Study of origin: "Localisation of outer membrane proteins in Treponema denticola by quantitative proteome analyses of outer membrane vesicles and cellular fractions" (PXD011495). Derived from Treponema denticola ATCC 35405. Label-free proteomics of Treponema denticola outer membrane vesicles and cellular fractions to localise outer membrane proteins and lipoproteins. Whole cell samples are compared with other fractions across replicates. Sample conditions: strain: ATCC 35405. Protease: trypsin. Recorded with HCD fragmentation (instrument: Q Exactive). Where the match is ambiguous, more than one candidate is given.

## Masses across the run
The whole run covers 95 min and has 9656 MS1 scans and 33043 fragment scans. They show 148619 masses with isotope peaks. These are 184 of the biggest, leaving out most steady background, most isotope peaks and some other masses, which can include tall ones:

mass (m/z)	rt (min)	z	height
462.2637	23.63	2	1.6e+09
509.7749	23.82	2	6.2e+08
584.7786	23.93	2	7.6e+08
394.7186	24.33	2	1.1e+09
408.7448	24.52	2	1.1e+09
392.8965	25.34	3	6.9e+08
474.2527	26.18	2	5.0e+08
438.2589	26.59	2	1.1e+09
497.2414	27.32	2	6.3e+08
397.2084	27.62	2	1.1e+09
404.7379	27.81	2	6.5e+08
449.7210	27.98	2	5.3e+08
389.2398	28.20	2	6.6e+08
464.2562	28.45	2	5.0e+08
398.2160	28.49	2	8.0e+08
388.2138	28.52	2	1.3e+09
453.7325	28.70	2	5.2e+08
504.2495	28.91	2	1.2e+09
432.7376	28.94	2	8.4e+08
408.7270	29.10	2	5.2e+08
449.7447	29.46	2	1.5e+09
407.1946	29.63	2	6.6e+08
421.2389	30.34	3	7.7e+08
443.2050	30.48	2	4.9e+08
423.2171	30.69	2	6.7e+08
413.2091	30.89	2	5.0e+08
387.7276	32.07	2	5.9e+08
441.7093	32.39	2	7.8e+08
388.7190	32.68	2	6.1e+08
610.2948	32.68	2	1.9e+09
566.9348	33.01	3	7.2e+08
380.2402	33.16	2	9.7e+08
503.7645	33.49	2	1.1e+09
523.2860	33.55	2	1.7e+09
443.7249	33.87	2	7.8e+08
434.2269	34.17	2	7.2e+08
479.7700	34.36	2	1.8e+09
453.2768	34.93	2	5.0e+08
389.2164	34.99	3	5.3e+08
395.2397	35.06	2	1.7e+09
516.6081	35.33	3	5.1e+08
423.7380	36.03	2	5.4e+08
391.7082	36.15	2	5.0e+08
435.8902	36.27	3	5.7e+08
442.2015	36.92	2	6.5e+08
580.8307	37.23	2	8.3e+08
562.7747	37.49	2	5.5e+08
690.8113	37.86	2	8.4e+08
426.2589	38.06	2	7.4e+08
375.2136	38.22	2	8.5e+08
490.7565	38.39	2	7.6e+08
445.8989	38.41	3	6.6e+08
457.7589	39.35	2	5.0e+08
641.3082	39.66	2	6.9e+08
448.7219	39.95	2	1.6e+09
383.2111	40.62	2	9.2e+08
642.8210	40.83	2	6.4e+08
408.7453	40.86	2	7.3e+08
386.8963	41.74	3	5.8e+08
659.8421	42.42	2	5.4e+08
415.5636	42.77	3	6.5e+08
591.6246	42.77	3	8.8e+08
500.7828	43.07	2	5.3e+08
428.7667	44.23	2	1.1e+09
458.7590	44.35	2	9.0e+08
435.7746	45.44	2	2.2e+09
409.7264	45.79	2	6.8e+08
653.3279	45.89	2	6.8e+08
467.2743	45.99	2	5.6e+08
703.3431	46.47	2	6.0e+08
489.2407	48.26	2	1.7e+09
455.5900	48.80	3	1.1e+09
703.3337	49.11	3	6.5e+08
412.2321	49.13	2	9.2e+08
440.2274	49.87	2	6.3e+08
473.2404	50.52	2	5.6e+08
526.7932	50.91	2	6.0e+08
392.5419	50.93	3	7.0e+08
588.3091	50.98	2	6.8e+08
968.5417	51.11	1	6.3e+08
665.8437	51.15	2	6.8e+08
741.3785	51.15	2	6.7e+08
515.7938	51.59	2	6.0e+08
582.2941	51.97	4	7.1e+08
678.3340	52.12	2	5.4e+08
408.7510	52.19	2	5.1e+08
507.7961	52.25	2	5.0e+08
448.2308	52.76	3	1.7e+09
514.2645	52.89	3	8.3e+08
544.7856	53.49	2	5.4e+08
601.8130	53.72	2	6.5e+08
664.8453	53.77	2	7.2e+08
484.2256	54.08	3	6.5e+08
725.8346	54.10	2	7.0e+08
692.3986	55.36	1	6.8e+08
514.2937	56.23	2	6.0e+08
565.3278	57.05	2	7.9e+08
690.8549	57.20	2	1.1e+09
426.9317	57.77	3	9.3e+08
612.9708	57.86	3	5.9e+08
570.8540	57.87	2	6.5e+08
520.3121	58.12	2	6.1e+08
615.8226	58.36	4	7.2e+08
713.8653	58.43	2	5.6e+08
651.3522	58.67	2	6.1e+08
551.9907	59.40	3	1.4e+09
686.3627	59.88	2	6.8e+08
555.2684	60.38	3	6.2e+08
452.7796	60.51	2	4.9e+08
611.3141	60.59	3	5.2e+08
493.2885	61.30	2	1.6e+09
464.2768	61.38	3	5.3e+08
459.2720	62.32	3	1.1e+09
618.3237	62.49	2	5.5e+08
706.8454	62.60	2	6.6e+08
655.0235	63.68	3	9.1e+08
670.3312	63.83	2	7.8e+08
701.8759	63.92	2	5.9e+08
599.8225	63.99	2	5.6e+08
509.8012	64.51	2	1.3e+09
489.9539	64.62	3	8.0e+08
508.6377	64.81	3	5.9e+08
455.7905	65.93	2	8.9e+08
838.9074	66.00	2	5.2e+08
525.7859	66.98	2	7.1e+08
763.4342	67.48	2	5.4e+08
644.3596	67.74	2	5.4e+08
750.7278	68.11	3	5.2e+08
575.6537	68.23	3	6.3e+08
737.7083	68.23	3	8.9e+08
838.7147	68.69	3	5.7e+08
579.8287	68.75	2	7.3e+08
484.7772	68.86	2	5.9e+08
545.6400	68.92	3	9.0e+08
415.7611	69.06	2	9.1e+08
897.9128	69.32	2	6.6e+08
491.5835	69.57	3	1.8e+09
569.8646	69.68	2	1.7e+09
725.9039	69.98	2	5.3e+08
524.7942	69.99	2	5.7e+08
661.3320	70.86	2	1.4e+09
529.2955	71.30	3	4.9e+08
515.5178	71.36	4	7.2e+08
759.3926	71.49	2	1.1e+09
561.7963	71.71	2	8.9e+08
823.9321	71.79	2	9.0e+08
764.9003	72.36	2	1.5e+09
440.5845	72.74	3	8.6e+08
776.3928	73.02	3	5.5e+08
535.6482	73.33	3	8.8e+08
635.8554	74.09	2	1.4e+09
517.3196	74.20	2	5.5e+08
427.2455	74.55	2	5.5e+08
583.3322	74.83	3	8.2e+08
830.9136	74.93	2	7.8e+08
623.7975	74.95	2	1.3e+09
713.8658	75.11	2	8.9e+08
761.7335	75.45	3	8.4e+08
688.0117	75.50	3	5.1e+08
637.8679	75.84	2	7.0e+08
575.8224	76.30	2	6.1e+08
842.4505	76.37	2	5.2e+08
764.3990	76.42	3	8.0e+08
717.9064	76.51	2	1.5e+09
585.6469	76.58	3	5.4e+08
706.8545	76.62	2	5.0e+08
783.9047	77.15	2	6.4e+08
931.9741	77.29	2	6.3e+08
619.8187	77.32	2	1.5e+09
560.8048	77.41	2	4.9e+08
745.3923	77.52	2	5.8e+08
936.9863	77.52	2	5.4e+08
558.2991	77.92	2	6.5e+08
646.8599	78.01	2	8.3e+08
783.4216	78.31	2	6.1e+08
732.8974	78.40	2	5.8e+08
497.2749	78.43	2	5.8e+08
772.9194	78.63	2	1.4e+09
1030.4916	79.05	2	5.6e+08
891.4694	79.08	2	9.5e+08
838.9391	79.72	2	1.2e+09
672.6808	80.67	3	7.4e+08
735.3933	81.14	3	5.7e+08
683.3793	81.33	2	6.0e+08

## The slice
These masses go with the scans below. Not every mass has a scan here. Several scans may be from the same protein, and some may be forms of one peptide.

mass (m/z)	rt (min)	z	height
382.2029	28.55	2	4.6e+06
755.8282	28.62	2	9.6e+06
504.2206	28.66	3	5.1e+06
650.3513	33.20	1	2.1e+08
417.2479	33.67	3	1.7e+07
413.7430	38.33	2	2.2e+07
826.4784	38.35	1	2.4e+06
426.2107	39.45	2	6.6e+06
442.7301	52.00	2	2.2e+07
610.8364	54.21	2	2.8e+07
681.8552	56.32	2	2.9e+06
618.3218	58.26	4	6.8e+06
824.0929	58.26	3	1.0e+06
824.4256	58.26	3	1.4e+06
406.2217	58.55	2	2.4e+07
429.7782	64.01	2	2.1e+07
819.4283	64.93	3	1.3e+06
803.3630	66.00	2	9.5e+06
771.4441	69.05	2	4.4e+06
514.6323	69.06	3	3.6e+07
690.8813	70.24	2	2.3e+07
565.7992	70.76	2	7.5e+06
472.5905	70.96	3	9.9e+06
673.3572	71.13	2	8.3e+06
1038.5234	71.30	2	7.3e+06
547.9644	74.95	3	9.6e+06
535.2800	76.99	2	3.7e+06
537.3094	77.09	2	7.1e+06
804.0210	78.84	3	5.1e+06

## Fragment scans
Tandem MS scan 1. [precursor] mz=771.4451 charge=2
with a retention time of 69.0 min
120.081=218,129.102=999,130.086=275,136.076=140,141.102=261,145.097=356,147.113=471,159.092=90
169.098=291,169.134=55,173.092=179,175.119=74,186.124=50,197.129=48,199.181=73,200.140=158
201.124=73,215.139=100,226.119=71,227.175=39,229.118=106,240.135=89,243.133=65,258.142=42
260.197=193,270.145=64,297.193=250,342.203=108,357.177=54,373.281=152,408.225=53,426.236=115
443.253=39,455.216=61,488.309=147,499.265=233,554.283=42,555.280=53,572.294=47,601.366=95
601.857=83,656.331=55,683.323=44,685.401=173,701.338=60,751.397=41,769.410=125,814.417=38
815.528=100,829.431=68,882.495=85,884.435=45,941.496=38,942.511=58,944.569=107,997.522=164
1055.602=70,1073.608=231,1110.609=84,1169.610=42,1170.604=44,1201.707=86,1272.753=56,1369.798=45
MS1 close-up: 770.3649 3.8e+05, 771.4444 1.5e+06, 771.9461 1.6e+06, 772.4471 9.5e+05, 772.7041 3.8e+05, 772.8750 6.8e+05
Peptide: TAPAKEETLIDLIK (confidence 0.99)
Protein: Ankyrin repeat protein (TDE_2693, Q73J83)
Peak labels: 147.113 is y_1; 260.197 is y_2; 373.281 is y_3; 488.309 is y_4; 815.528 is y_7; 944.569 is y_8; 1073.608 is y_9; 1201.707 is y_10; 1272.753 is y_11; 1369.798 is y_12; 685.401 is y_12 2+; 173.092 is b_2; 270.145 is b_3; 941.496 is b_9; 1169.610 is b_11; 129.102 is y_1-H2O; 130.086 is y_1-NH3; 1055.602 is y_9-H2O; 145.097 is a_2; 240.135 is int. APA; 297.193 is int. PAK; 342.203 is int. LID; 426.236 is int. PAKE; 443.253 is int. TLID; 555.280 is int. PAKEE; 656.331 is int. PAKEET; 1170.604 is b_11 isotope

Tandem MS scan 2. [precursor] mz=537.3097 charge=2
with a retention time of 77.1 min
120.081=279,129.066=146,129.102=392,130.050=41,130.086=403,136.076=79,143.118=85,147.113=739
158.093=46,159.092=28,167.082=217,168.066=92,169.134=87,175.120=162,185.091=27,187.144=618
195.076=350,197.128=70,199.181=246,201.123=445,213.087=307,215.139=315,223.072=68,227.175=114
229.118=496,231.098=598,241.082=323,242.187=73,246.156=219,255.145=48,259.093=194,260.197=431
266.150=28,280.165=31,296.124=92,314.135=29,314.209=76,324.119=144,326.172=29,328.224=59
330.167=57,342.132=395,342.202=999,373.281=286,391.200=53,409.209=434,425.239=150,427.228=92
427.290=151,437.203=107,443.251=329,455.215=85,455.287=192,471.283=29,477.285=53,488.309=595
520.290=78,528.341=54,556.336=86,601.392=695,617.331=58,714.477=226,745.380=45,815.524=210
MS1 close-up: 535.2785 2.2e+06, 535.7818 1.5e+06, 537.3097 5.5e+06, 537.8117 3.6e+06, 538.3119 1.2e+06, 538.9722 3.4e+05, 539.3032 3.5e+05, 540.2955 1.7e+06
Compared with scan 1, the neutral mass is about 468.27 Da lighter. The peaks in common include that scan's y_1, y_2, y_3, y_4 and y_7.
Peptide: EETLIDLIK (confidence 0.99)
Protein: Ankyrin repeat protein (TDE_2693, Q73J83)
Peak labels: 147.113 is y_1; 260.197 is y_2; 373.281 is y_3; 488.309 is y_4; 601.392 is y_5; 714.477 is y_6; 815.524 is y_7; 259.093 is b_2; 129.102 is y_1-H2O; 130.086 is y_1-NH3; 242.187 is y_2-H2O; 471.283 is y_4-NH3; 241.082 is b_2-H2O; 342.132 is b_3-H2O; 455.215 is b_4-H2O; 231.098 is a_2; 328.224 is int. TLI; 342.202 is int. LID; 443.251 is int. TLID; 455.287 is int. LIDL

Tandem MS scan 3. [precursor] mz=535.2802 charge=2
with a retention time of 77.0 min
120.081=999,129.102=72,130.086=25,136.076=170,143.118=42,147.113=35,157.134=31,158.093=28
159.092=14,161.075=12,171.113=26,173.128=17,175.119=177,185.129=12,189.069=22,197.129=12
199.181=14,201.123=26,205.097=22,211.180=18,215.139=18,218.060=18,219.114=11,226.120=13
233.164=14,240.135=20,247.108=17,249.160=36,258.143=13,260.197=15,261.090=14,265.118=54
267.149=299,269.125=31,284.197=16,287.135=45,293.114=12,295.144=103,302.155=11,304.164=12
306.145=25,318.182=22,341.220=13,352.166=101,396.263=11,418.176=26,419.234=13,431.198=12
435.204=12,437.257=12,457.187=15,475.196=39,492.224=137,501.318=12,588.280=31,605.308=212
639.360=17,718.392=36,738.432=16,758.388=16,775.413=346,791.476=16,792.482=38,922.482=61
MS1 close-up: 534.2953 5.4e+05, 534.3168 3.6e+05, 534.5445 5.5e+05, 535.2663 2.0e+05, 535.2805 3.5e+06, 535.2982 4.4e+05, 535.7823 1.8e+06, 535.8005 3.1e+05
Peptide: FFGILGMER (confidence 0.99)
Protein: Lipoprotein signal peptidase (lspA, Q73JG0)
Peak labels: 175.119 is y_1; 304.164 is y_2; 435.204 is y_3; 492.224 is y_4; 605.308 is y_5; 718.392 is y_6; 775.413 is y_7; 922.482 is y_8; 295.144 is b_2; 352.166 is b_3; 158.093 is y_1-NH3; 287.135 is y_2-NH3; 418.176 is y_3-NH3; 475.196 is y_4-NH3; 588.280 is y_5-NH3; 758.388 is y_7-NH3; 267.149 is a_2; 143.118 is int. GI-CO; 161.075 is int. GM-CO; 171.113 is int. GI; 189.069 is int. GM; 205.097 is int. FG; 261.090 is int. ME; 284.197 is int. GIL; 302.155 is int. LGM; 318.182 is int. FGI; 341.220 is int. GILG; 431.198 is int. LGME; 120.081 is imm. F

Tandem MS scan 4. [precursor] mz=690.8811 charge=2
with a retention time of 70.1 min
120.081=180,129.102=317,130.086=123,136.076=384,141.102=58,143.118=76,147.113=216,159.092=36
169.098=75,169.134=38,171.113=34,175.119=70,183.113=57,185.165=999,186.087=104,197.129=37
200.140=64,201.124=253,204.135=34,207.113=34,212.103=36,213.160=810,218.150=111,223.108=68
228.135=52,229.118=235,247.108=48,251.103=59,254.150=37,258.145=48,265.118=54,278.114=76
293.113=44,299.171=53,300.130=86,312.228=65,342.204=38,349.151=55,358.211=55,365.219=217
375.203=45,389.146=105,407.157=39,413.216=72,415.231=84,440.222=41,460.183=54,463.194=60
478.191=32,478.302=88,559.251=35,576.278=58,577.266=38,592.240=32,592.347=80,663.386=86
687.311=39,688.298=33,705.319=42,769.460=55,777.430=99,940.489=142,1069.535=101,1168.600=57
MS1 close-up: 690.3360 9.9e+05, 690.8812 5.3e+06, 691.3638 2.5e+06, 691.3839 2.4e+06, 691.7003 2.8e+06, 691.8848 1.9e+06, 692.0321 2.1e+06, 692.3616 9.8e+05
Peptide: VLVEYNANIFAK (confidence 0.99)
Protein: Ankyrin repeat protein (TDE_2693, Q73J83)
Peak labels: 147.113 is y_1; 218.150 is y_2; 365.219 is y_3; 478.302 is y_4; 592.347 is y_5; 663.386 is y_6; 777.430 is y_7; 940.489 is y_8; 1069.535 is y_9; 1168.600 is y_10; 213.160 is b_2; 312.228 is b_3; 129.102 is y_1-H2O; 130.086 is y_1-NH3; 200.140 is y_2-H2O; 201.124 is y_2-NH3; 185.165 is a_2; 186.087 is int. NA; 228.135 is int. NI; 229.118 is int. VE; 265.118 is int. EY-CO; 278.114 is int. YN; 293.113 is int. EY; 299.171 is int. ANI; 300.130 is int. NAN; 342.204 is int. LVE; 349.151 is int. YNA; 375.203 is int. NIF; 389.146 is int. EYN-H2O; 407.157 is int. EYN; 413.216 is int. NANI; 463.194 is int. YNAN; 478.191 is int. EYNA; 120.081 is imm. F; 136.076 is imm. Y

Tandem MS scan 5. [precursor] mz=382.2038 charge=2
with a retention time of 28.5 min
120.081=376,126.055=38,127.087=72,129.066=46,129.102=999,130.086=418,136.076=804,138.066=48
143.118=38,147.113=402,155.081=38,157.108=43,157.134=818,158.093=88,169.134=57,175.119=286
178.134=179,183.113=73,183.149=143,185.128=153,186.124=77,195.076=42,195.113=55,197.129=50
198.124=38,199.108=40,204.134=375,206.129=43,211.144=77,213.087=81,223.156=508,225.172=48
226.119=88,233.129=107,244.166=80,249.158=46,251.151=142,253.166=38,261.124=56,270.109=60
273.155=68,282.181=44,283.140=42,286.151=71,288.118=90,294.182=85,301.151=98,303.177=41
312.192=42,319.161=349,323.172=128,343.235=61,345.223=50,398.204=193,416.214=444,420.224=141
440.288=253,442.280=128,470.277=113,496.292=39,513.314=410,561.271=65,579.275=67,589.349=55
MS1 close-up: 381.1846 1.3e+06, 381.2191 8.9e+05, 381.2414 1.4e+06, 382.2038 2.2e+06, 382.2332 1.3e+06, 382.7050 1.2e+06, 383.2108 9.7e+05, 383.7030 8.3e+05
Peptide: AIYPN[Deamidated]GK (confidence 0.99)
Protein: Cyclic nucleotide-binding protein (TDE_2617, Q73JF8)
Peak labels: 147.113 is y_1; 204.134 is y_2; 319.161 is y_3; 416.214 is y_4; 579.275 is y_5; 185.128 is b_2; 129.102 is y_1-H2O; 130.086 is y_1-NH3; 186.124 is y_2-H2O; 301.151 is y_3-H2O; 398.204 is y_4-H2O; 157.134 is a_2; 270.109 is int. PN[Deamidated]G; 136.076 is imm. Y

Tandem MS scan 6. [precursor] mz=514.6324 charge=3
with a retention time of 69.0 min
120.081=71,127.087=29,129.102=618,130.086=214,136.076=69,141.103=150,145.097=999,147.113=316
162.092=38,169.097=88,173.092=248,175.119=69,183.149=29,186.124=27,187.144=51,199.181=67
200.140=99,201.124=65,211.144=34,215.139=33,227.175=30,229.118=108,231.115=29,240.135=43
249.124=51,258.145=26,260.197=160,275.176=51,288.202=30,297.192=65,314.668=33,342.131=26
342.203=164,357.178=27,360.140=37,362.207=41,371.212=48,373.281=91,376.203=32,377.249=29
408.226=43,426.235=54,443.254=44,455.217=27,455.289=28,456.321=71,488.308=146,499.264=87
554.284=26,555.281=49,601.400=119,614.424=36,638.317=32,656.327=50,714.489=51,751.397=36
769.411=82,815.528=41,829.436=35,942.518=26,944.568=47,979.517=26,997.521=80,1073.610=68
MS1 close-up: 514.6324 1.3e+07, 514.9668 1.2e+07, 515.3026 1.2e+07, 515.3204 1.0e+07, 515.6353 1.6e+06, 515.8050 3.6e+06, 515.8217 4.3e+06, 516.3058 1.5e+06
Same neutral mass as scan 1, in a different charge state and at about the same time. Shared peaks include that scan's b_2, y_1, y_2, y_3, y_4, y_7, y_8 and y_9.
Peptide: TAPAKEETLIDLIK (confidence 0.99)
Protein: Ankyrin repeat protein (TDE_2693, Q73J83)
Peak labels: 147.113 is y_1; 260.197 is y_2; 373.281 is y_3; 187.144 is y_3 2+; 488.308 is y_4; 815.528 is y_7; 944.568 is y_8; 1073.610 is y_9; 173.092 is b_2; 129.102 is y_1-H2O; 130.086 is y_1-NH3; 145.097 is a_2; 141.103 is int. AP-CO; 169.097 is int. AP; 199.181 is int. LI-CO; 200.140 is int. AK; 201.124 is int. ID-CO; 215.139 is int. TL; 227.175 is int. LI; 229.118 is int. ID; 240.135 is int. APA; 258.145 is int. KE; 297.192 is int. PAK; 342.131 is int. EET-H2O; 342.203 is int. LID; 360.140 is int. EET; 426.235 is int. PAKE; 443.254 is int. TLID; 455.289 is int. LIDL; 555.281 is int. PAKEE; 656.327 is int. PAKEET

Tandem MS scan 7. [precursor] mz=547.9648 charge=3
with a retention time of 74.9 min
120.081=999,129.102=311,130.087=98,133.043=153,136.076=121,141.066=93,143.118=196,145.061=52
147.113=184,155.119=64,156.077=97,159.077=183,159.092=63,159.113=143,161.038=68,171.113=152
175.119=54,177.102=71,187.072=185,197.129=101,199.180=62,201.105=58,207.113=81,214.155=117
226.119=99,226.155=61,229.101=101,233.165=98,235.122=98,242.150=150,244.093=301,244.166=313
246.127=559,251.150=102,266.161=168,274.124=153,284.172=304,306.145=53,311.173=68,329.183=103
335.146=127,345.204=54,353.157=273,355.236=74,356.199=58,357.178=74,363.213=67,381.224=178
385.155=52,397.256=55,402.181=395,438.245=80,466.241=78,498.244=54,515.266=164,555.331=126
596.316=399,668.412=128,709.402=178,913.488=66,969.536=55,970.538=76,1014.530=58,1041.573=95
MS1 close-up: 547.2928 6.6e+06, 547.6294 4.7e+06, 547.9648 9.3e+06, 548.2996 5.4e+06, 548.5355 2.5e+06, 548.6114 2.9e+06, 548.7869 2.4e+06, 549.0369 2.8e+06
Peptide: C[Carbamidomethyl]LQLLTGFISQHPK (confidence 0.99)
Protein: Cyclic nucleotide-binding protein (TDE_2617, Q73JF8)
Peak labels: 147.113 is y_1; 244.166 is y_2; 381.224 is y_3; 596.316 is y_5; 709.402 is y_6; 913.488 is y_8; 1014.530 is y_9; 274.124 is b_2; 402.181 is b_3; 515.266 is b_4; 129.102 is y_1-H2O; 130.087 is y_1-NH3; 226.155 is y_2-H2O; 363.213 is y_3-H2O; 385.155 is b_3-NH3; 498.244 is b_4-NH3; 133.043 is a_1; 246.127 is a_2; 141.066 is int. TG-H2O; 159.077 is int. TG; 214.155 is int. LQ-CO; 242.150 is int. LQ; 306.145 is int. TGF; 311.173 is int. ISQ-H2O; 329.183 is int. ISQ; 335.146 is int. SQH-H2O; 353.157 is int. SQH; 355.236 is int. LQL; 466.241 is int. ISQH; 120.081 is imm. F

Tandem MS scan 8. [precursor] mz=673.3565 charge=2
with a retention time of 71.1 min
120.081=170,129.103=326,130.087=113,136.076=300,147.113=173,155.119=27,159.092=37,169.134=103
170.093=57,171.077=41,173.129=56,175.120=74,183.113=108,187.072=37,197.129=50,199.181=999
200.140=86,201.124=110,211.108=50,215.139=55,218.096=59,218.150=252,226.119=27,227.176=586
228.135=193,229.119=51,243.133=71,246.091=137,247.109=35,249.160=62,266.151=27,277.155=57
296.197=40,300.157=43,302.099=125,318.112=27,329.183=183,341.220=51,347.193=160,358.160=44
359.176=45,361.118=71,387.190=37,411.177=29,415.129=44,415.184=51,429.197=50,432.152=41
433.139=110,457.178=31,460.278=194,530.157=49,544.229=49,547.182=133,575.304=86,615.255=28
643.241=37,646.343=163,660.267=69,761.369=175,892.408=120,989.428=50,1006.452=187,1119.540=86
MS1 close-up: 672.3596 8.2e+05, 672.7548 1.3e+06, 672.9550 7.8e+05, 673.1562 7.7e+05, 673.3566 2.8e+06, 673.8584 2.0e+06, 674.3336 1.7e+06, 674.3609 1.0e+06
Peptide: LLINMDADIEAK (confidence 0.99)
Protein: Ankyrin repeat protein (TDE_2693, Q73J83)
Peak labels: 147.113 is y_1; 218.150 is y_2; 347.193 is y_3; 460.278 is y_4; 575.304 is y_5; 646.343 is y_6; 761.369 is y_7; 892.408 is y_8; 1006.452 is y_9; 1119.540 is y_10; 227.176 is b_2; 129.103 is y_1-H2O; 130.087 is y_1-NH3; 200.140 is y_2-H2O; 201.124 is y_2-NH3; 329.183 is y_3-H2O; 989.428 is y_9-NH3; 199.181 is a_2; 187.072 is int. DA; 215.139 is int. IE-CO; 218.096 is int. NM-CO; 228.135 is int. IN; 229.119 is int. DI; 243.133 is int. IE; 246.091 is int. NM; 300.157 is int. ADI; 302.099 is int. DAD; 318.112 is int. MDA; 341.220 is int. LIN; 358.160 is int. DIE; 359.176 is int. INM; 361.118 is int. NMD; 415.184 is int. DADI; 429.197 is int. ADIE; 432.152 is int. NMDA; 433.139 is int. MDAD

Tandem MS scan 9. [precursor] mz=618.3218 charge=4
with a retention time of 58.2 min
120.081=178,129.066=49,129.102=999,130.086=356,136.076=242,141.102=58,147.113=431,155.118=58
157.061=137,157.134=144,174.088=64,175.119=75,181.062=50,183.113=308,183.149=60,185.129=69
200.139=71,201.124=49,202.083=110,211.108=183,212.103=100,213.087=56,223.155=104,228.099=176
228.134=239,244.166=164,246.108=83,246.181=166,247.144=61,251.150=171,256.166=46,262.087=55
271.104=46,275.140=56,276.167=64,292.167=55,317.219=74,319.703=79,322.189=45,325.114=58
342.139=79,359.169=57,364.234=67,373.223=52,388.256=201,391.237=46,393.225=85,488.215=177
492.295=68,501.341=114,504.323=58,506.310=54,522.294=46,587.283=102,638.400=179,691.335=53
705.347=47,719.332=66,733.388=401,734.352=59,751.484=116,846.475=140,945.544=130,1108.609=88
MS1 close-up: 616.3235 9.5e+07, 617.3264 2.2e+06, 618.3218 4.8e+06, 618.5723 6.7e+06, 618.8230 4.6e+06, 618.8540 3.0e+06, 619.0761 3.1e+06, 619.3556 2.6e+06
Peptide: LNSSAINM[Oxidation]KDEEGNSLLHIAAVK (confidence 0.90)
Protein: Ankyrin repeat protein (TDE_2693, Q73J83)
Peak labels: 147.113 is y_1; 246.181 is y_2; 317.219 is y_3; 388.256 is y_4; 501.341 is y_5; 638.400 is y_6; 319.703 is y_6 2+; 751.484 is y_7; 228.134 is b_2; 129.102 is y_1-H2O; 130.086 is y_1-NH3; 211.108 is b_2-NH3; 200.139 is a_2; 228.099 is int. SSA-H2O; 246.108 is int. SSA; 256.166 is int. IAA; 322.189 is int. HIA; 364.234 is int. LLH; 393.225 is int. HIAA
Probably mixed in: KYVLPNFEVK (2+, m/z 618.85): 292.167 is b_2; 391.237 is b_3; 504.323 is b_4; 522.294 is y_4; 733.388 is y_6; 846.475 is y_7; 945.544 is y_8; 1108.609 is y_9

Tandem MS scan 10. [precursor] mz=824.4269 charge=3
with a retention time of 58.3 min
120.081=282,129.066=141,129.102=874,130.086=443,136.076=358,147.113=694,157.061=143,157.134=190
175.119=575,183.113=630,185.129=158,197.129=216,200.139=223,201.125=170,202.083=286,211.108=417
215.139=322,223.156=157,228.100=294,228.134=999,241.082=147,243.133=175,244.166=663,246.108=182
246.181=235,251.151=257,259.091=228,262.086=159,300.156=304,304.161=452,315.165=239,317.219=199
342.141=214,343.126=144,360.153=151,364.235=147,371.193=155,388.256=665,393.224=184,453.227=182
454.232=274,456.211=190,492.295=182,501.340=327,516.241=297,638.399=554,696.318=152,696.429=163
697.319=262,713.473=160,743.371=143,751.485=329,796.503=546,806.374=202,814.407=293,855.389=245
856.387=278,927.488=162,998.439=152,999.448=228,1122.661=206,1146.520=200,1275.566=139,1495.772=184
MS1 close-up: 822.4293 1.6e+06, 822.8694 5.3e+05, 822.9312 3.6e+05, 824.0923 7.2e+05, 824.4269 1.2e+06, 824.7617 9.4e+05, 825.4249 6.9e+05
Peptide: LNSSAINM[Oxidation]KDEEGNSLLHIAAVK isolated at M+1 (confidence 0.98)
Protein: Ankyrin repeat protein (TDE_2693, Q73J83)
Peak labels: 147.113 is y_1; 246.181 is y_2; 317.219 is y_3; 388.256 is y_4; 501.340 is y_5; 638.399 is y_6; 751.485 is y_7; 1122.661 is y_11; 1495.772 is y_14; 228.134 is b_2; 315.165 is b_3; 129.102 is y_1-H2O; 130.086 is y_1-NH3; 211.108 is b_2-NH3; 456.211 is b_5-NH3; 200.139 is a_2; 228.100 is int. SSA-H2O; 246.108 is int. SSA; 360.153 is int. NSSA; 364.235 is int. LLH; 393.224 is int. HIAA

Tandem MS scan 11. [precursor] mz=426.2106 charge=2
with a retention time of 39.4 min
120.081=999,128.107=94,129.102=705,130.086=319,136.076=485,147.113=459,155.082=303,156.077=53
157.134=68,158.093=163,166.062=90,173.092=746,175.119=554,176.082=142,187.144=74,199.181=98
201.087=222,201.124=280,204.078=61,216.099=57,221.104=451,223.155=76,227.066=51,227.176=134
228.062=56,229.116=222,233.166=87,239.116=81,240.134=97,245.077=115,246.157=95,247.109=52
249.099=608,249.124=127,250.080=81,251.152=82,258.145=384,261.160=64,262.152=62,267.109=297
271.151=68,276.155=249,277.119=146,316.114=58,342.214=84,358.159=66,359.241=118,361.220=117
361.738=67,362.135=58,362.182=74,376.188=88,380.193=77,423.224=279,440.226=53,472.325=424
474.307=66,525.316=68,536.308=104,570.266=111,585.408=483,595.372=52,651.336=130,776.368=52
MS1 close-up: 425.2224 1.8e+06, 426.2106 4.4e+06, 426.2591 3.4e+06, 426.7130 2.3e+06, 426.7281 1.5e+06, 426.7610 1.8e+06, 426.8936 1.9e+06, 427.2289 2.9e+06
Peptide: AEDLFEK (confidence 0.99)
Protein: Cyclic nucleotide-binding protein (TDE_2617, Q73JF8)
Peak labels: 147.113 is y_1; 276.155 is y_2; 423.224 is y_3; 536.308 is y_4; 651.336 is y_5; 201.087 is b_2; 316.114 is b_3; 129.102 is y_1-H2O; 130.086 is y_1-NH3; 258.145 is y_2-H2O; 173.092 is a_2; 358.159 is int. EDL; 376.188 is int. DLF; 120.081 is imm. F
Probably mixed in: EHLLLAR (2+, m/z 426.26): 175.119 is y_1; 246.157 is y_2; 267.109 is b_2; 359.241 is y_3; 380.193 is b_3; 472.325 is y_4; 585.408 is y_5

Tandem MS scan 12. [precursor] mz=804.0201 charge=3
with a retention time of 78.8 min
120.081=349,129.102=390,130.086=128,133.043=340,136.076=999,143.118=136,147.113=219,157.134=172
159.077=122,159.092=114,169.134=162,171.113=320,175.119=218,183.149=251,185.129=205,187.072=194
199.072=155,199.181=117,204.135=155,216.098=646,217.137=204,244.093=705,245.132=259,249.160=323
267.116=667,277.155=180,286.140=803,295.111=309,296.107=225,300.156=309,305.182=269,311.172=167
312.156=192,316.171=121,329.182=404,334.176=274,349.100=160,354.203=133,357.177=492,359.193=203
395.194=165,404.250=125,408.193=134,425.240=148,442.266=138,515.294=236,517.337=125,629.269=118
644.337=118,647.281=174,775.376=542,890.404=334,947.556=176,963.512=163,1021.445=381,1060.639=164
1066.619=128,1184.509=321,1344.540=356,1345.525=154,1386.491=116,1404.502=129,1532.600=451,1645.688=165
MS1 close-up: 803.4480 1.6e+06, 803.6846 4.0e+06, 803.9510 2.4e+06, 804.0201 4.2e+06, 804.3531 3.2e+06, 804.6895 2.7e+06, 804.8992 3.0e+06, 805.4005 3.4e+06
Peptide: IGDALMYLGMC[Carbamidomethyl]YMDMERPDK isolated at M+1 (confidence 0.99)
Protein: Cyclic nucleotide-binding protein (TDE_2617, Q73JF8)
Peak labels: 147.113 is y_1; 359.193 is y_3; 515.294 is y_4; 644.337 is y_5; 775.376 is y_6; 890.404 is y_7; 1021.445 is y_8; 1184.509 is y_9; 1344.540 is y_10; 1532.600 is y_12; 1645.688 is y_13; 171.113 is b_2; 286.140 is b_3; 357.177 is b_4; 129.102 is y_1-H2O; 130.086 is y_1-NH3; 143.118 is a_2; 329.182 is a_4; 244.093 is int. GDA; 300.156 is int. DAL; 316.171 is int. ALM; 334.176 is int. YLG; 349.100 is int. GMC[Carbamidomethyl]; 408.193 is int. LMY; 133.043 is imm. C(cam); 136.076 is imm. Y

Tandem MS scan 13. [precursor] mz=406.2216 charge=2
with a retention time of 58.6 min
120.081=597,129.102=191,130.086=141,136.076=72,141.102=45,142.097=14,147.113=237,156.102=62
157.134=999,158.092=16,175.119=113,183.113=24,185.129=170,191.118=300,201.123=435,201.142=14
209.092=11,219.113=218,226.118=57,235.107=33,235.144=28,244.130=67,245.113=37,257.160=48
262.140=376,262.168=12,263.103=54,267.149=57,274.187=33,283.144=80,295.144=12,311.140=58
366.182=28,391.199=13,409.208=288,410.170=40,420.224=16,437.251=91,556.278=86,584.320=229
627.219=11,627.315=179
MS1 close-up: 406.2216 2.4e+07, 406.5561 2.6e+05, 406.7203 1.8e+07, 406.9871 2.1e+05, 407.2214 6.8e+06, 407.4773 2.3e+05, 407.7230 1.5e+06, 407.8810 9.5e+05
Peptide: AIAFFDK (confidence 0.90)
Protein: Cyclic nucleotide-binding protein (TDE_2617, Q73JF8)
Peak labels: 147.113 is y_1; 262.140 is y_2; 409.208 is y_3; 556.278 is y_4; 627.315 is y_5; 185.129 is b_2; 129.102 is y_1-H2O; 130.086 is y_1-NH3; 244.130 is y_2-H2O; 245.113 is y_2-NH3; 391.199 is y_3-H2O; 157.134 is a_2; 191.118 is int. AF-CO; 219.113 is int. AF; 235.107 is int. FD-CO; 263.103 is int. FD; 267.149 is int. FF-CO; 295.144 is int. FF; 366.182 is int. AFF; 410.170 is int. FFD; 120.081 is imm. F

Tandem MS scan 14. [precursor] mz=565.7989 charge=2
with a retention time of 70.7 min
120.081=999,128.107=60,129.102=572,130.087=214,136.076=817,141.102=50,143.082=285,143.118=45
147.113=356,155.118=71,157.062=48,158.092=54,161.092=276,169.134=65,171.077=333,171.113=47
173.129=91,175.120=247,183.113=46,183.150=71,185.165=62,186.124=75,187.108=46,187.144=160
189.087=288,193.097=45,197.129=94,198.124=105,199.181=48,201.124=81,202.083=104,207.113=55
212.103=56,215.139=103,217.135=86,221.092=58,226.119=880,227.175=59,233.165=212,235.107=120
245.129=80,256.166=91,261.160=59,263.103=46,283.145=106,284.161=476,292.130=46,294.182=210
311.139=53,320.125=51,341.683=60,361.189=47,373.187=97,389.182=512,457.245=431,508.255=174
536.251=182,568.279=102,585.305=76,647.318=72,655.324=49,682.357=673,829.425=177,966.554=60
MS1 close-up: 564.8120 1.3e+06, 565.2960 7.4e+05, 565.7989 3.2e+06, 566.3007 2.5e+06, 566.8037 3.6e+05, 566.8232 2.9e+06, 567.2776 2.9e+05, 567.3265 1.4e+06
Peptide: STLFPQYFK (confidence 0.99)
Protein: Uncharacterized protein (TDE_0533, Q73QB0)
Peak labels: 147.113 is y_1; 294.182 is y_2; 457.245 is y_3; 585.305 is y_4; 682.357 is y_5; 341.683 is y_5 2+; 829.425 is y_6; 189.087 is b_2; 129.102 is y_1-H2O; 130.087 is y_1-NH3; 568.279 is y_4-NH3; 171.077 is b_2-H2O; 284.161 is b_3-H2O; 161.092 is a_2; 187.144 is int. TL-CO; 197.129 is int. TL-H2O; 198.124 is int. PQ-CO; 215.139 is int. TL; 217.135 is int. FP-CO; 226.119 is int. PQ; 233.165 is int. LF-CO; 245.129 is int. FP; 261.160 is int. LF; 283.145 is int. YF-CO; 292.130 is int. QY; 311.139 is int. YF; 373.187 is int. FPQ; 389.182 is int. PQY; 536.251 is int. FPQY; 120.081 is imm. F; 136.076 is imm. Y

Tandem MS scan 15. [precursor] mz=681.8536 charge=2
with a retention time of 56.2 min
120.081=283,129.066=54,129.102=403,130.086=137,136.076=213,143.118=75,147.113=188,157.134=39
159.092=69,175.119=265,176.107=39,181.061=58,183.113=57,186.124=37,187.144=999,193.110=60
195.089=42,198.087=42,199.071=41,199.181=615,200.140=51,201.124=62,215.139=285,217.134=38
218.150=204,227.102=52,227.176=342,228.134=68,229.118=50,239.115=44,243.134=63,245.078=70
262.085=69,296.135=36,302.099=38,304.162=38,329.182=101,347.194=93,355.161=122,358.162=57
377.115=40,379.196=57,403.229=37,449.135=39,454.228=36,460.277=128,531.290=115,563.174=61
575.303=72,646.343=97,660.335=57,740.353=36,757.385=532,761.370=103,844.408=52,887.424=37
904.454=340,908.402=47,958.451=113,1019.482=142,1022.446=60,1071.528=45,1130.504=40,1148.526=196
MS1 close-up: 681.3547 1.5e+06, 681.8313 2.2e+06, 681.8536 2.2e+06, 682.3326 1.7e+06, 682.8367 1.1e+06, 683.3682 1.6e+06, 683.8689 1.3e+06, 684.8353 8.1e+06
Peptide: LLINM[Oxidation]DADIEAK isolated at M+1 (confidence 0.99)
Protein: Ankyrin repeat protein (TDE_2693, Q73J83)
Peak labels: 147.113 is y_1; 218.150 is y_2; 347.194 is y_3; 460.277 is y_4; 575.303 is y_5; 646.343 is y_6; 761.370 is y_7; 908.402 is y_8; 1022.446 is y_9; 227.176 is b_2; 129.102 is y_1-H2O; 130.086 is y_1-NH3; 200.140 is y_2-H2O; 201.124 is y_2-NH3; 329.182 is y_3-H2O; 844.408 is y_8-CH4SO; 958.451 is y_9-CH4SO; 1071.528 is y_10-CH4SO; 199.181 is a_2; 302.099 is int. DAD; 358.162 is int. DIE; 377.115 is int. NM[Oxidation]D; 449.135 is int. M[Oxidation]DAD

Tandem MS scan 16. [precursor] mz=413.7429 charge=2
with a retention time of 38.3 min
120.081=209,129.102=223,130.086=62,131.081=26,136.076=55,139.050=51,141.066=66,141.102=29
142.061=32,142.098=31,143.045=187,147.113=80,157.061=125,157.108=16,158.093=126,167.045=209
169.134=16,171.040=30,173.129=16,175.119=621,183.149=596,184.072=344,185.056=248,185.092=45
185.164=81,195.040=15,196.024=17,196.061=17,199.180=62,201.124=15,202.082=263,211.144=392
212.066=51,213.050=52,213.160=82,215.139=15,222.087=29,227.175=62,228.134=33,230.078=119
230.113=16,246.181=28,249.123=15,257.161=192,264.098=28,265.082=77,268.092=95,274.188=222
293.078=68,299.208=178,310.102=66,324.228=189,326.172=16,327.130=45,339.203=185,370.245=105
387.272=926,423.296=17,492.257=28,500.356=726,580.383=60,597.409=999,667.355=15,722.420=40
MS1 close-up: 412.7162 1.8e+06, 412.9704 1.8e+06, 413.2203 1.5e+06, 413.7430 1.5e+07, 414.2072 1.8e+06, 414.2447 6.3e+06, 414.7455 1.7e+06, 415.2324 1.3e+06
Peptide: NDPIIVR (confidence 0.98)
Protein: Ankyrin repeat protein (TDE_2693, Q73J83)
Peak labels: 175.119 is y_1; 274.188 is y_2; 387.272 is y_3; 500.356 is y_4; 597.409 is y_5; 299.208 is y_5 2+; 230.078 is b_2; 327.130 is b_3; 157.108 is y_1-H2O; 158.093 is y_1-NH3; 257.161 is y_2-NH3; 370.245 is y_3-NH3; 580.383 is y_5-NH3; 212.066 is b_2-H2O; 213.050 is b_2-NH3; 310.102 is b_3-NH3; 202.082 is a_2; 183.149 is int. PI-CO; 185.164 is int. IV-CO; 199.180 is int. II-CO; 211.144 is int. PI; 213.160 is int. IV; 227.175 is int. II; 324.228 is int. PII; 326.172 is int. DPI; 423.296 is int. PIIV

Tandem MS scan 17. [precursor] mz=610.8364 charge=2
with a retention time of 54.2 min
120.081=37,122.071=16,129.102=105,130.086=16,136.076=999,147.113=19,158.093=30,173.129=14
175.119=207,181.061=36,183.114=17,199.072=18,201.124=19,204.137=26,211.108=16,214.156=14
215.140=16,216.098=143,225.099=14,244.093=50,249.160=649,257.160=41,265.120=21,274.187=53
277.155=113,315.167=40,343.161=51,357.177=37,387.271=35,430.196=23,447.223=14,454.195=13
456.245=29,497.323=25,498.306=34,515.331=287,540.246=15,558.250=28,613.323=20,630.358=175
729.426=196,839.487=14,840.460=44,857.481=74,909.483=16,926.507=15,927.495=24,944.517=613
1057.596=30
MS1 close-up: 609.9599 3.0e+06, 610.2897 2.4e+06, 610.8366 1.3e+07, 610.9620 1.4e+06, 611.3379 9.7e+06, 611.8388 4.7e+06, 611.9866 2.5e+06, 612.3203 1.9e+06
Peptide: YISQVDQIVR (confidence 0.99)
Protein: Cyclic nucleotide-binding protein (TDE_2617, Q73JF8)
Peak labels: 175.119 is y_1; 274.187 is y_2; 387.271 is y_3; 515.331 is y_4; 630.358 is y_5; 729.426 is y_6; 857.481 is y_7; 944.517 is y_8; 1057.596 is y_9; 277.155 is b_2; 158.093 is y_1-NH3; 257.160 is y_2-NH3; 497.323 is y_4-H2O; 498.306 is y_4-NH3; 840.460 is y_7-NH3; 926.507 is y_8-H2O; 927.495 is y_8-NH3; 249.160 is a_2; 173.129 is int. IS-CO; 183.114 is int. IS-H2O; 201.124 is int. IS; 216.098 is int. SQ; 244.093 is int. DQ; 315.167 is int. SQV; 343.161 is int. QVD; 357.177 is int. DQI; 430.196 is int. SQVD; 456.245 is int. VDQI; 136.076 is imm. Y

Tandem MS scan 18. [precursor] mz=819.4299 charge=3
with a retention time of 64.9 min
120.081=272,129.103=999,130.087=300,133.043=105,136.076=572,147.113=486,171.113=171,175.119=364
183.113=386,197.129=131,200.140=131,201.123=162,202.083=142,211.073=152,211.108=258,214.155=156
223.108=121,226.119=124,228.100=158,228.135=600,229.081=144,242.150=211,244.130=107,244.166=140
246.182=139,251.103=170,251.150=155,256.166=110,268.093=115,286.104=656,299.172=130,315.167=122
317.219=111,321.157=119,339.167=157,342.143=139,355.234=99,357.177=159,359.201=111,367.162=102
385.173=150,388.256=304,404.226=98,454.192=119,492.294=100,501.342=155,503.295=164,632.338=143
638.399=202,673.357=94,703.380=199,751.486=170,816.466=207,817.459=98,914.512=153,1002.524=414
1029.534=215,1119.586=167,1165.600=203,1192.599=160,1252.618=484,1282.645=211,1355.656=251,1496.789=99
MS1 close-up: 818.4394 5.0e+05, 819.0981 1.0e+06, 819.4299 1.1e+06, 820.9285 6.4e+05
Peptide: LNSSAINMKDEEGNSLLHIAAVK isolated at M+2 (confidence 0.90)
Protein: Ankyrin repeat protein (TDE_2693, Q73J83)
Peak labels: 147.113 is y_1; 246.182 is y_2; 317.219 is y_3; 388.256 is y_4; 501.342 is y_5; 638.399 is y_6; 751.486 is y_7; 228.135 is b_2; 315.167 is b_3; 129.103 is y_1-H2O; 130.087 is y_1-NH3; 211.108 is b_2-NH3; 385.173 is b_4-NH3; 200.140 is a_2; 242.150 is int. AAV; 256.166 is int. IAA; 299.172 is int. AIN; 355.234 is int. IAAV

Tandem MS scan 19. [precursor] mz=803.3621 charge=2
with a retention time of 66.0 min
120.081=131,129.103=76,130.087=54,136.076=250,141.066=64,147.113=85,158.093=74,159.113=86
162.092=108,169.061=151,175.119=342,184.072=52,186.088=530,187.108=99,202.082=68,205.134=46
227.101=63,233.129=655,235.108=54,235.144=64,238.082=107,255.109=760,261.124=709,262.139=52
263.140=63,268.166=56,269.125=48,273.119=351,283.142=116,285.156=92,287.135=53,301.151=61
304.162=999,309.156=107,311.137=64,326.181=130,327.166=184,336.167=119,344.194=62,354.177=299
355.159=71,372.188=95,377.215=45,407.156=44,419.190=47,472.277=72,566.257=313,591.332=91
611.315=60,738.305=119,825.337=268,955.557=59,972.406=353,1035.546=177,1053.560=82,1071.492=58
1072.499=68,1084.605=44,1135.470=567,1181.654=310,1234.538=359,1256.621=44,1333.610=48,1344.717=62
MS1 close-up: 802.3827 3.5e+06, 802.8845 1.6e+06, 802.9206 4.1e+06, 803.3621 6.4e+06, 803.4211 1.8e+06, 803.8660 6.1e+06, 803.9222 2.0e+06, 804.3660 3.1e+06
Peptide: ANSVVYFSGDFDER (confidence 0.99)
Protein: Cyclic nucleotide-binding protein (TDE_2617, Q73JF8)
Peak labels: 175.119 is y_1; 304.162 is y_2; 419.190 is y_3; 566.257 is y_4; 738.305 is y_6; 825.337 is y_7; 972.406 is y_8; 1135.470 is y_9; 1234.538 is y_10; 1333.610 is y_11; 186.088 is b_2; 273.119 is b_3; 372.188 is b_4; 287.135 is y_2-NH3; 169.061 is b_2-NH3; 255.109 is b_3-H2O; 354.177 is b_4-H2O; 355.159 is b_4-NH3; 158.093 is a_2; 344.194 is a_4; 159.113 is int. SV-CO; 184.072 is int. NS-H2O; 187.108 is int. SV; 202.082 is int. NS; 235.108 is int. FS; 235.144 is int. VY-CO; 263.140 is int. VY; 283.142 is int. YF-CO; 301.151 is int. NSV; 311.137 is int. YF; 407.156 is int. FSGD; 120.081 is imm. F; 136.076 is imm. Y

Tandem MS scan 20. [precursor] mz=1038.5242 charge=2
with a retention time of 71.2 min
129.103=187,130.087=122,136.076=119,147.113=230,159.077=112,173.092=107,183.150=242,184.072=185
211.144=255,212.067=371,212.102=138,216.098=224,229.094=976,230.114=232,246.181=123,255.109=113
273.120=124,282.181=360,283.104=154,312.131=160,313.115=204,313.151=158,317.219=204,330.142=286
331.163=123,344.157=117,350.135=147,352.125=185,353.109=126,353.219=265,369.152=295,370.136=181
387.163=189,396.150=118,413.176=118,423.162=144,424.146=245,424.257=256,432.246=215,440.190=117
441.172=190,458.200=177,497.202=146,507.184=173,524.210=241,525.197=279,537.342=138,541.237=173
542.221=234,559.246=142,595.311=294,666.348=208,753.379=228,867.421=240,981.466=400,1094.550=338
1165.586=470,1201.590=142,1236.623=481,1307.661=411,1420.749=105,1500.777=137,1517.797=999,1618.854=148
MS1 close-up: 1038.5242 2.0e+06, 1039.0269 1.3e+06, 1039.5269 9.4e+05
Peptide: NNTGATPLAAALNNSAYDAVK (confidence 0.99)
Protein: Ankyrin repeat protein (TDE_2693, Q73J83)
Peak labels: 147.113 is y_1; 246.181 is y_2; 317.219 is y_3; 432.246 is y_4; 595.311 is y_5; 666.348 is y_6; 753.379 is y_7; 867.421 is y_8; 981.466 is y_9; 1094.550 is y_10; 1165.586 is y_11; 1236.623 is y_12; 1307.661 is y_13; 1420.749 is y_14; 1517.797 is y_15; 1618.854 is y_16; 229.094 is b_2; 330.142 is b_3; 387.163 is b_4; 458.200 is b_5; 559.246 is b_6; 129.103 is y_1-H2O; 130.087 is y_1-NH3; 1500.777 is y_15-NH3; 212.067 is b_2-NH3; 312.131 is b_3-H2O; 313.115 is b_3-NH3; 369.152 is b_4-H2O; 370.136 is b_4-NH3; 440.190 is b_5-H2O; 441.172 is b_5-NH3; 541.237 is b_6-H2O; 542.221 is b_6-NH3; 159.077 is int. TG; 173.092 is int. AT; 183.150 is int. PL-CO; 211.144 is int. PL; 212.102 is int. TGA-H2O; 216.098 is int. NT; 230.114 is int. TGA; 255.109 is int. NTG-H2O; 273.120 is int. NTG; 282.181 is int. PLA; 331.163 is int. TGAT; 344.157 is int. NTGA; 350.135 is int. AYD; 353.219 is int. PLAA; 424.257 is int. PLAAA; 537.342 is int. PLAAAL; 136.076 is imm. Y

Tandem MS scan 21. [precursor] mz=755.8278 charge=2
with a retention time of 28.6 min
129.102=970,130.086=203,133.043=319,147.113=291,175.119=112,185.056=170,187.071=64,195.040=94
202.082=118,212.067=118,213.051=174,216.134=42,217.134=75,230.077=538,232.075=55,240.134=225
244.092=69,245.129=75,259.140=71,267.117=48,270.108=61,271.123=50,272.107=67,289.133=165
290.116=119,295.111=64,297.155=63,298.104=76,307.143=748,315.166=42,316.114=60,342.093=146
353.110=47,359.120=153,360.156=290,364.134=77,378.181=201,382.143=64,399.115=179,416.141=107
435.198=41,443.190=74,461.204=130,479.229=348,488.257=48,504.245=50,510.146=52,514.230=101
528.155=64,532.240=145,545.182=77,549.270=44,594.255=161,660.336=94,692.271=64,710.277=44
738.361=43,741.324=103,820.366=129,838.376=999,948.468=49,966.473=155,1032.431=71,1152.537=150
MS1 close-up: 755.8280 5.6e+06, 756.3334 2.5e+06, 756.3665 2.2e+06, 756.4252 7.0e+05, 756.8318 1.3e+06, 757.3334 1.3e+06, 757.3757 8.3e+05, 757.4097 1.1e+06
Peptide: DNEGEKPFDTAC[Carbamidomethyl]K (confidence 0.99)
Protein: Ankyrin repeat protein (TDE_2693, Q73J83)
Peak labels: 147.113 is y_1; 307.143 is y_2; 378.181 is y_3; 479.229 is y_4; 594.255 is y_5; 741.324 is y_6; 838.376 is y_7; 966.473 is y_8; 1152.537 is y_10; 230.077 is b_2; 359.120 is b_3; 416.141 is b_4; 545.182 is b_5; 1032.431 is b_9; 129.102 is y_1-H2O; 130.086 is y_1-NH3; 289.133 is y_2-H2O; 290.116 is y_2-NH3; 820.366 is y_7-H2O; 948.468 is y_8-H2O; 212.067 is b_2-H2O; 213.051 is b_2-NH3; 342.093 is b_3-NH3; 399.115 is b_4-NH3; 528.155 is b_5-NH3; 202.082 is a_2; 187.071 is int. EG; 217.134 is int. PF-CO; 232.075 is int. AC[Carbamidomethyl]; 244.092 is int. NE; 245.129 is int. PF; 297.155 is int. GEK-H2O; 298.104 is int. EGE-H2O; 315.166 is int. GEK; 316.114 is int. EGE; 360.156 is int. PFD; 461.204 is int. PFDT; 532.240 is int. PFDTA; 692.271 is int. PFDTAC[Carbamidomethyl]; 133.043 is imm. C(cam)

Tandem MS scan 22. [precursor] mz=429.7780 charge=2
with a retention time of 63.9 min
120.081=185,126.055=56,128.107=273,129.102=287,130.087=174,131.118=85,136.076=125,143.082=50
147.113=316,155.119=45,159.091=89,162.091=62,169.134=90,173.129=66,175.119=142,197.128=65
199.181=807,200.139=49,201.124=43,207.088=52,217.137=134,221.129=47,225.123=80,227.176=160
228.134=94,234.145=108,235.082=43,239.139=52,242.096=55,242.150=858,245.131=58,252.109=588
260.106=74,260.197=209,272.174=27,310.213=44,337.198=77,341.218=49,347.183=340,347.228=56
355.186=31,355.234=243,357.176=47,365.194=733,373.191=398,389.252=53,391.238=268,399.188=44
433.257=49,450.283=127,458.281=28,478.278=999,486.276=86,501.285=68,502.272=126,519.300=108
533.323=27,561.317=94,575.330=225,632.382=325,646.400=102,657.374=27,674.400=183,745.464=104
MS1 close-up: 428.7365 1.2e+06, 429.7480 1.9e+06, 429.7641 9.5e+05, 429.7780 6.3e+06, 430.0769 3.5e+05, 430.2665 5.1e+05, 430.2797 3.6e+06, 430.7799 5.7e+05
Peptide: IILQMIK (confidence 0.99)
Protein: Cyclic nucleotide-binding protein (TDE_2617, Q73JF8)
Peak labels: 147.113 is y_1; 260.197 is y_2; 391.238 is y_3; 519.300 is y_4; 632.382 is y_5; 745.464 is y_6; 227.176 is b_2; 129.102 is y_1-H2O; 130.087 is y_1-NH3; 501.285 is y_4-H2O; 502.272 is y_4-NH3; 199.181 is a_2; 355.234 is int. ILQ; 373.191 is int. LQM; 486.276 is int. ILQM

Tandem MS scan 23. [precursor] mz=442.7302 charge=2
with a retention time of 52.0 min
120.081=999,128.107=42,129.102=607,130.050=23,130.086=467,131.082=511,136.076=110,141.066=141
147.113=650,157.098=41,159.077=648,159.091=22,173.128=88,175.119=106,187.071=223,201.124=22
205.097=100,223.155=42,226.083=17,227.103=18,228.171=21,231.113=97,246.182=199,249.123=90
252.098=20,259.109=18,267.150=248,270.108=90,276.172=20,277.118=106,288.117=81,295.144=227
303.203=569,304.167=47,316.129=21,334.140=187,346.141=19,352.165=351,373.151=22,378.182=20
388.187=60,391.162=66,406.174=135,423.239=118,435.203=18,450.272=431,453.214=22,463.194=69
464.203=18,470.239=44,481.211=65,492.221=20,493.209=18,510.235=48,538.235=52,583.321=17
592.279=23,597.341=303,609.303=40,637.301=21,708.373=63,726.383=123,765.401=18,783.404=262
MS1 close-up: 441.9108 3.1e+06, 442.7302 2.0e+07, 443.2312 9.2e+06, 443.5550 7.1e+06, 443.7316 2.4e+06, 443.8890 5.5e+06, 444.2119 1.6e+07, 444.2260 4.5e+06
Peptide: TGEFFGVK (confidence 0.99)
Protein: Cyclic nucleotide-binding protein (TDE_2617, Q73JF8)
Peak labels: 147.113 is y_1; 246.182 is y_2; 303.203 is y_3; 450.272 is y_4; 597.341 is y_5; 726.383 is y_6; 783.404 is y_7; 159.077 is b_2; 288.117 is b_3; 129.102 is y_1-H2O; 130.086 is y_1-NH3; 228.171 is y_2-H2O; 708.373 is y_6-H2O; 765.401 is y_7-H2O; 141.066 is b_2-H2O; 270.108 is b_3-H2O; 131.082 is a_2; 157.098 is int. GV; 187.071 is int. GE; 205.097 is int. FG; 249.123 is int. EF-CO; 259.109 is int. EF-H2O; 267.150 is int. FF-CO; 277.118 is int. EF; 295.144 is int. FF; 304.167 is int. FGV; 316.129 is int. GEF-H2O; 334.140 is int. GEF; 352.165 is int. FFG; 481.211 is int. GEFF; 120.081 is imm. F

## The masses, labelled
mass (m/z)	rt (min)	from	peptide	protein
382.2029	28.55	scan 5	AIYPN[Deamidated]GK	Cyclic nucleotide-binding protein (Q73JF8)
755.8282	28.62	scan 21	DNEGEKPFDTAC[Carbamidomethyl]K	Ankyrin repeat protein (Q73J83)
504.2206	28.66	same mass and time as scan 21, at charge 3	DNEGEKPFDTAC[Carbamidomethyl]K	Ankyrin repeat protein (Q73J83)
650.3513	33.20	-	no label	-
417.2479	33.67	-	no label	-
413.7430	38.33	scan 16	NDPIIVR	Ankyrin repeat protein (Q73J83)
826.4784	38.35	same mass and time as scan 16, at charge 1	NDPIIVR	Ankyrin repeat protein (Q73J83)
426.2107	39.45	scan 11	AEDLFEK	Cyclic nucleotide-binding protein (Q73JF8)
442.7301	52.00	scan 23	TGEFFGVK	Cyclic nucleotide-binding protein (Q73JF8)
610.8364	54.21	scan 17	YISQVDQIVR	Cyclic nucleotide-binding protein (Q73JF8)
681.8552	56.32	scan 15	LLINM[Oxidation]DADIEAK isolated at M+1	Ankyrin repeat protein (Q73J83)
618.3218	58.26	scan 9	LNSSAINM[Oxidation]KDEEGNSLLHIAAVK	Ankyrin repeat protein (Q73J83)
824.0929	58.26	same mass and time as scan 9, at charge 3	LNSSAINM[Oxidation]KDEEGNSLLHIAAVK	Ankyrin repeat protein (Q73J83)
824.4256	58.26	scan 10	LNSSAINM[Oxidation]KDEEGNSLLHIAAVK isolated at M+1	Ankyrin repeat protein (Q73J83)
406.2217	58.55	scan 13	AIAFFDK	Cyclic nucleotide-binding protein (Q73JF8)
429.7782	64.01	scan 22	IILQMIK	Cyclic nucleotide-binding protein (Q73JF8)
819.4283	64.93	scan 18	LNSSAINMKDEEGNSLLHIAAVK isolated at M+2	Ankyrin repeat protein (Q73J83)
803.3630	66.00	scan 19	ANSVVYFSGDFDER	Cyclic nucleotide-binding protein (Q73JF8)
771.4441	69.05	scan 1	TAPAKEETLIDLIK	Ankyrin repeat protein (Q73J83)
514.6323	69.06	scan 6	TAPAKEETLIDLIK	Ankyrin repeat protein (Q73J83)
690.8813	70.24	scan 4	VLVEYNANIFAK	Ankyrin repeat protein (Q73J83)
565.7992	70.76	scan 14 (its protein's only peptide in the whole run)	STLFPQYFK	Uncharacterized protein (Q73QB0) (rests on one peptide)
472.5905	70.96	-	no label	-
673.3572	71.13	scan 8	LLINMDADIEAK	Ankyrin repeat protein (Q73J83)
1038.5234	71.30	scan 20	NNTGATPLAAALNNSAYDAVK	Ankyrin repeat protein (Q73J83)
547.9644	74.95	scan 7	C[Carbamidomethyl]LQLLTGFISQHPK	Cyclic nucleotide-binding protein (Q73JF8)
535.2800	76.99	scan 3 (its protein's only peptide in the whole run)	FFGILGMER	lspA (rests on one peptide)
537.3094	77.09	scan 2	EETLIDLIK	Ankyrin repeat protein (Q73J83)
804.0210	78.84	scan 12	IGDALMYLGMC[Carbamidomethyl]YMDMERPDK isolated at M+1	Cyclic nucleotide-binding protein (Q73JF8)

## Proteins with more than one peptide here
- Scans 1, 2, 4, 6, 8, 9, 10, 15, 16, 18, 20 and 21: 8 peptides of Ankyrin repeat protein (TDE_2693, Q73J83). These scans cover residues 30-43 and 54-141 of its 933 residues.
- Scans 5, 7, 11, 12, 13, 17, 19, 22 and 23: 9 peptides of Cyclic nucleotide-binding protein (TDE_2617, Q73JF8). These scans cover residues 9-22, 50-57, 95-101, 155-171, 214-220, 263-276 and 280-306 of its 333 residues.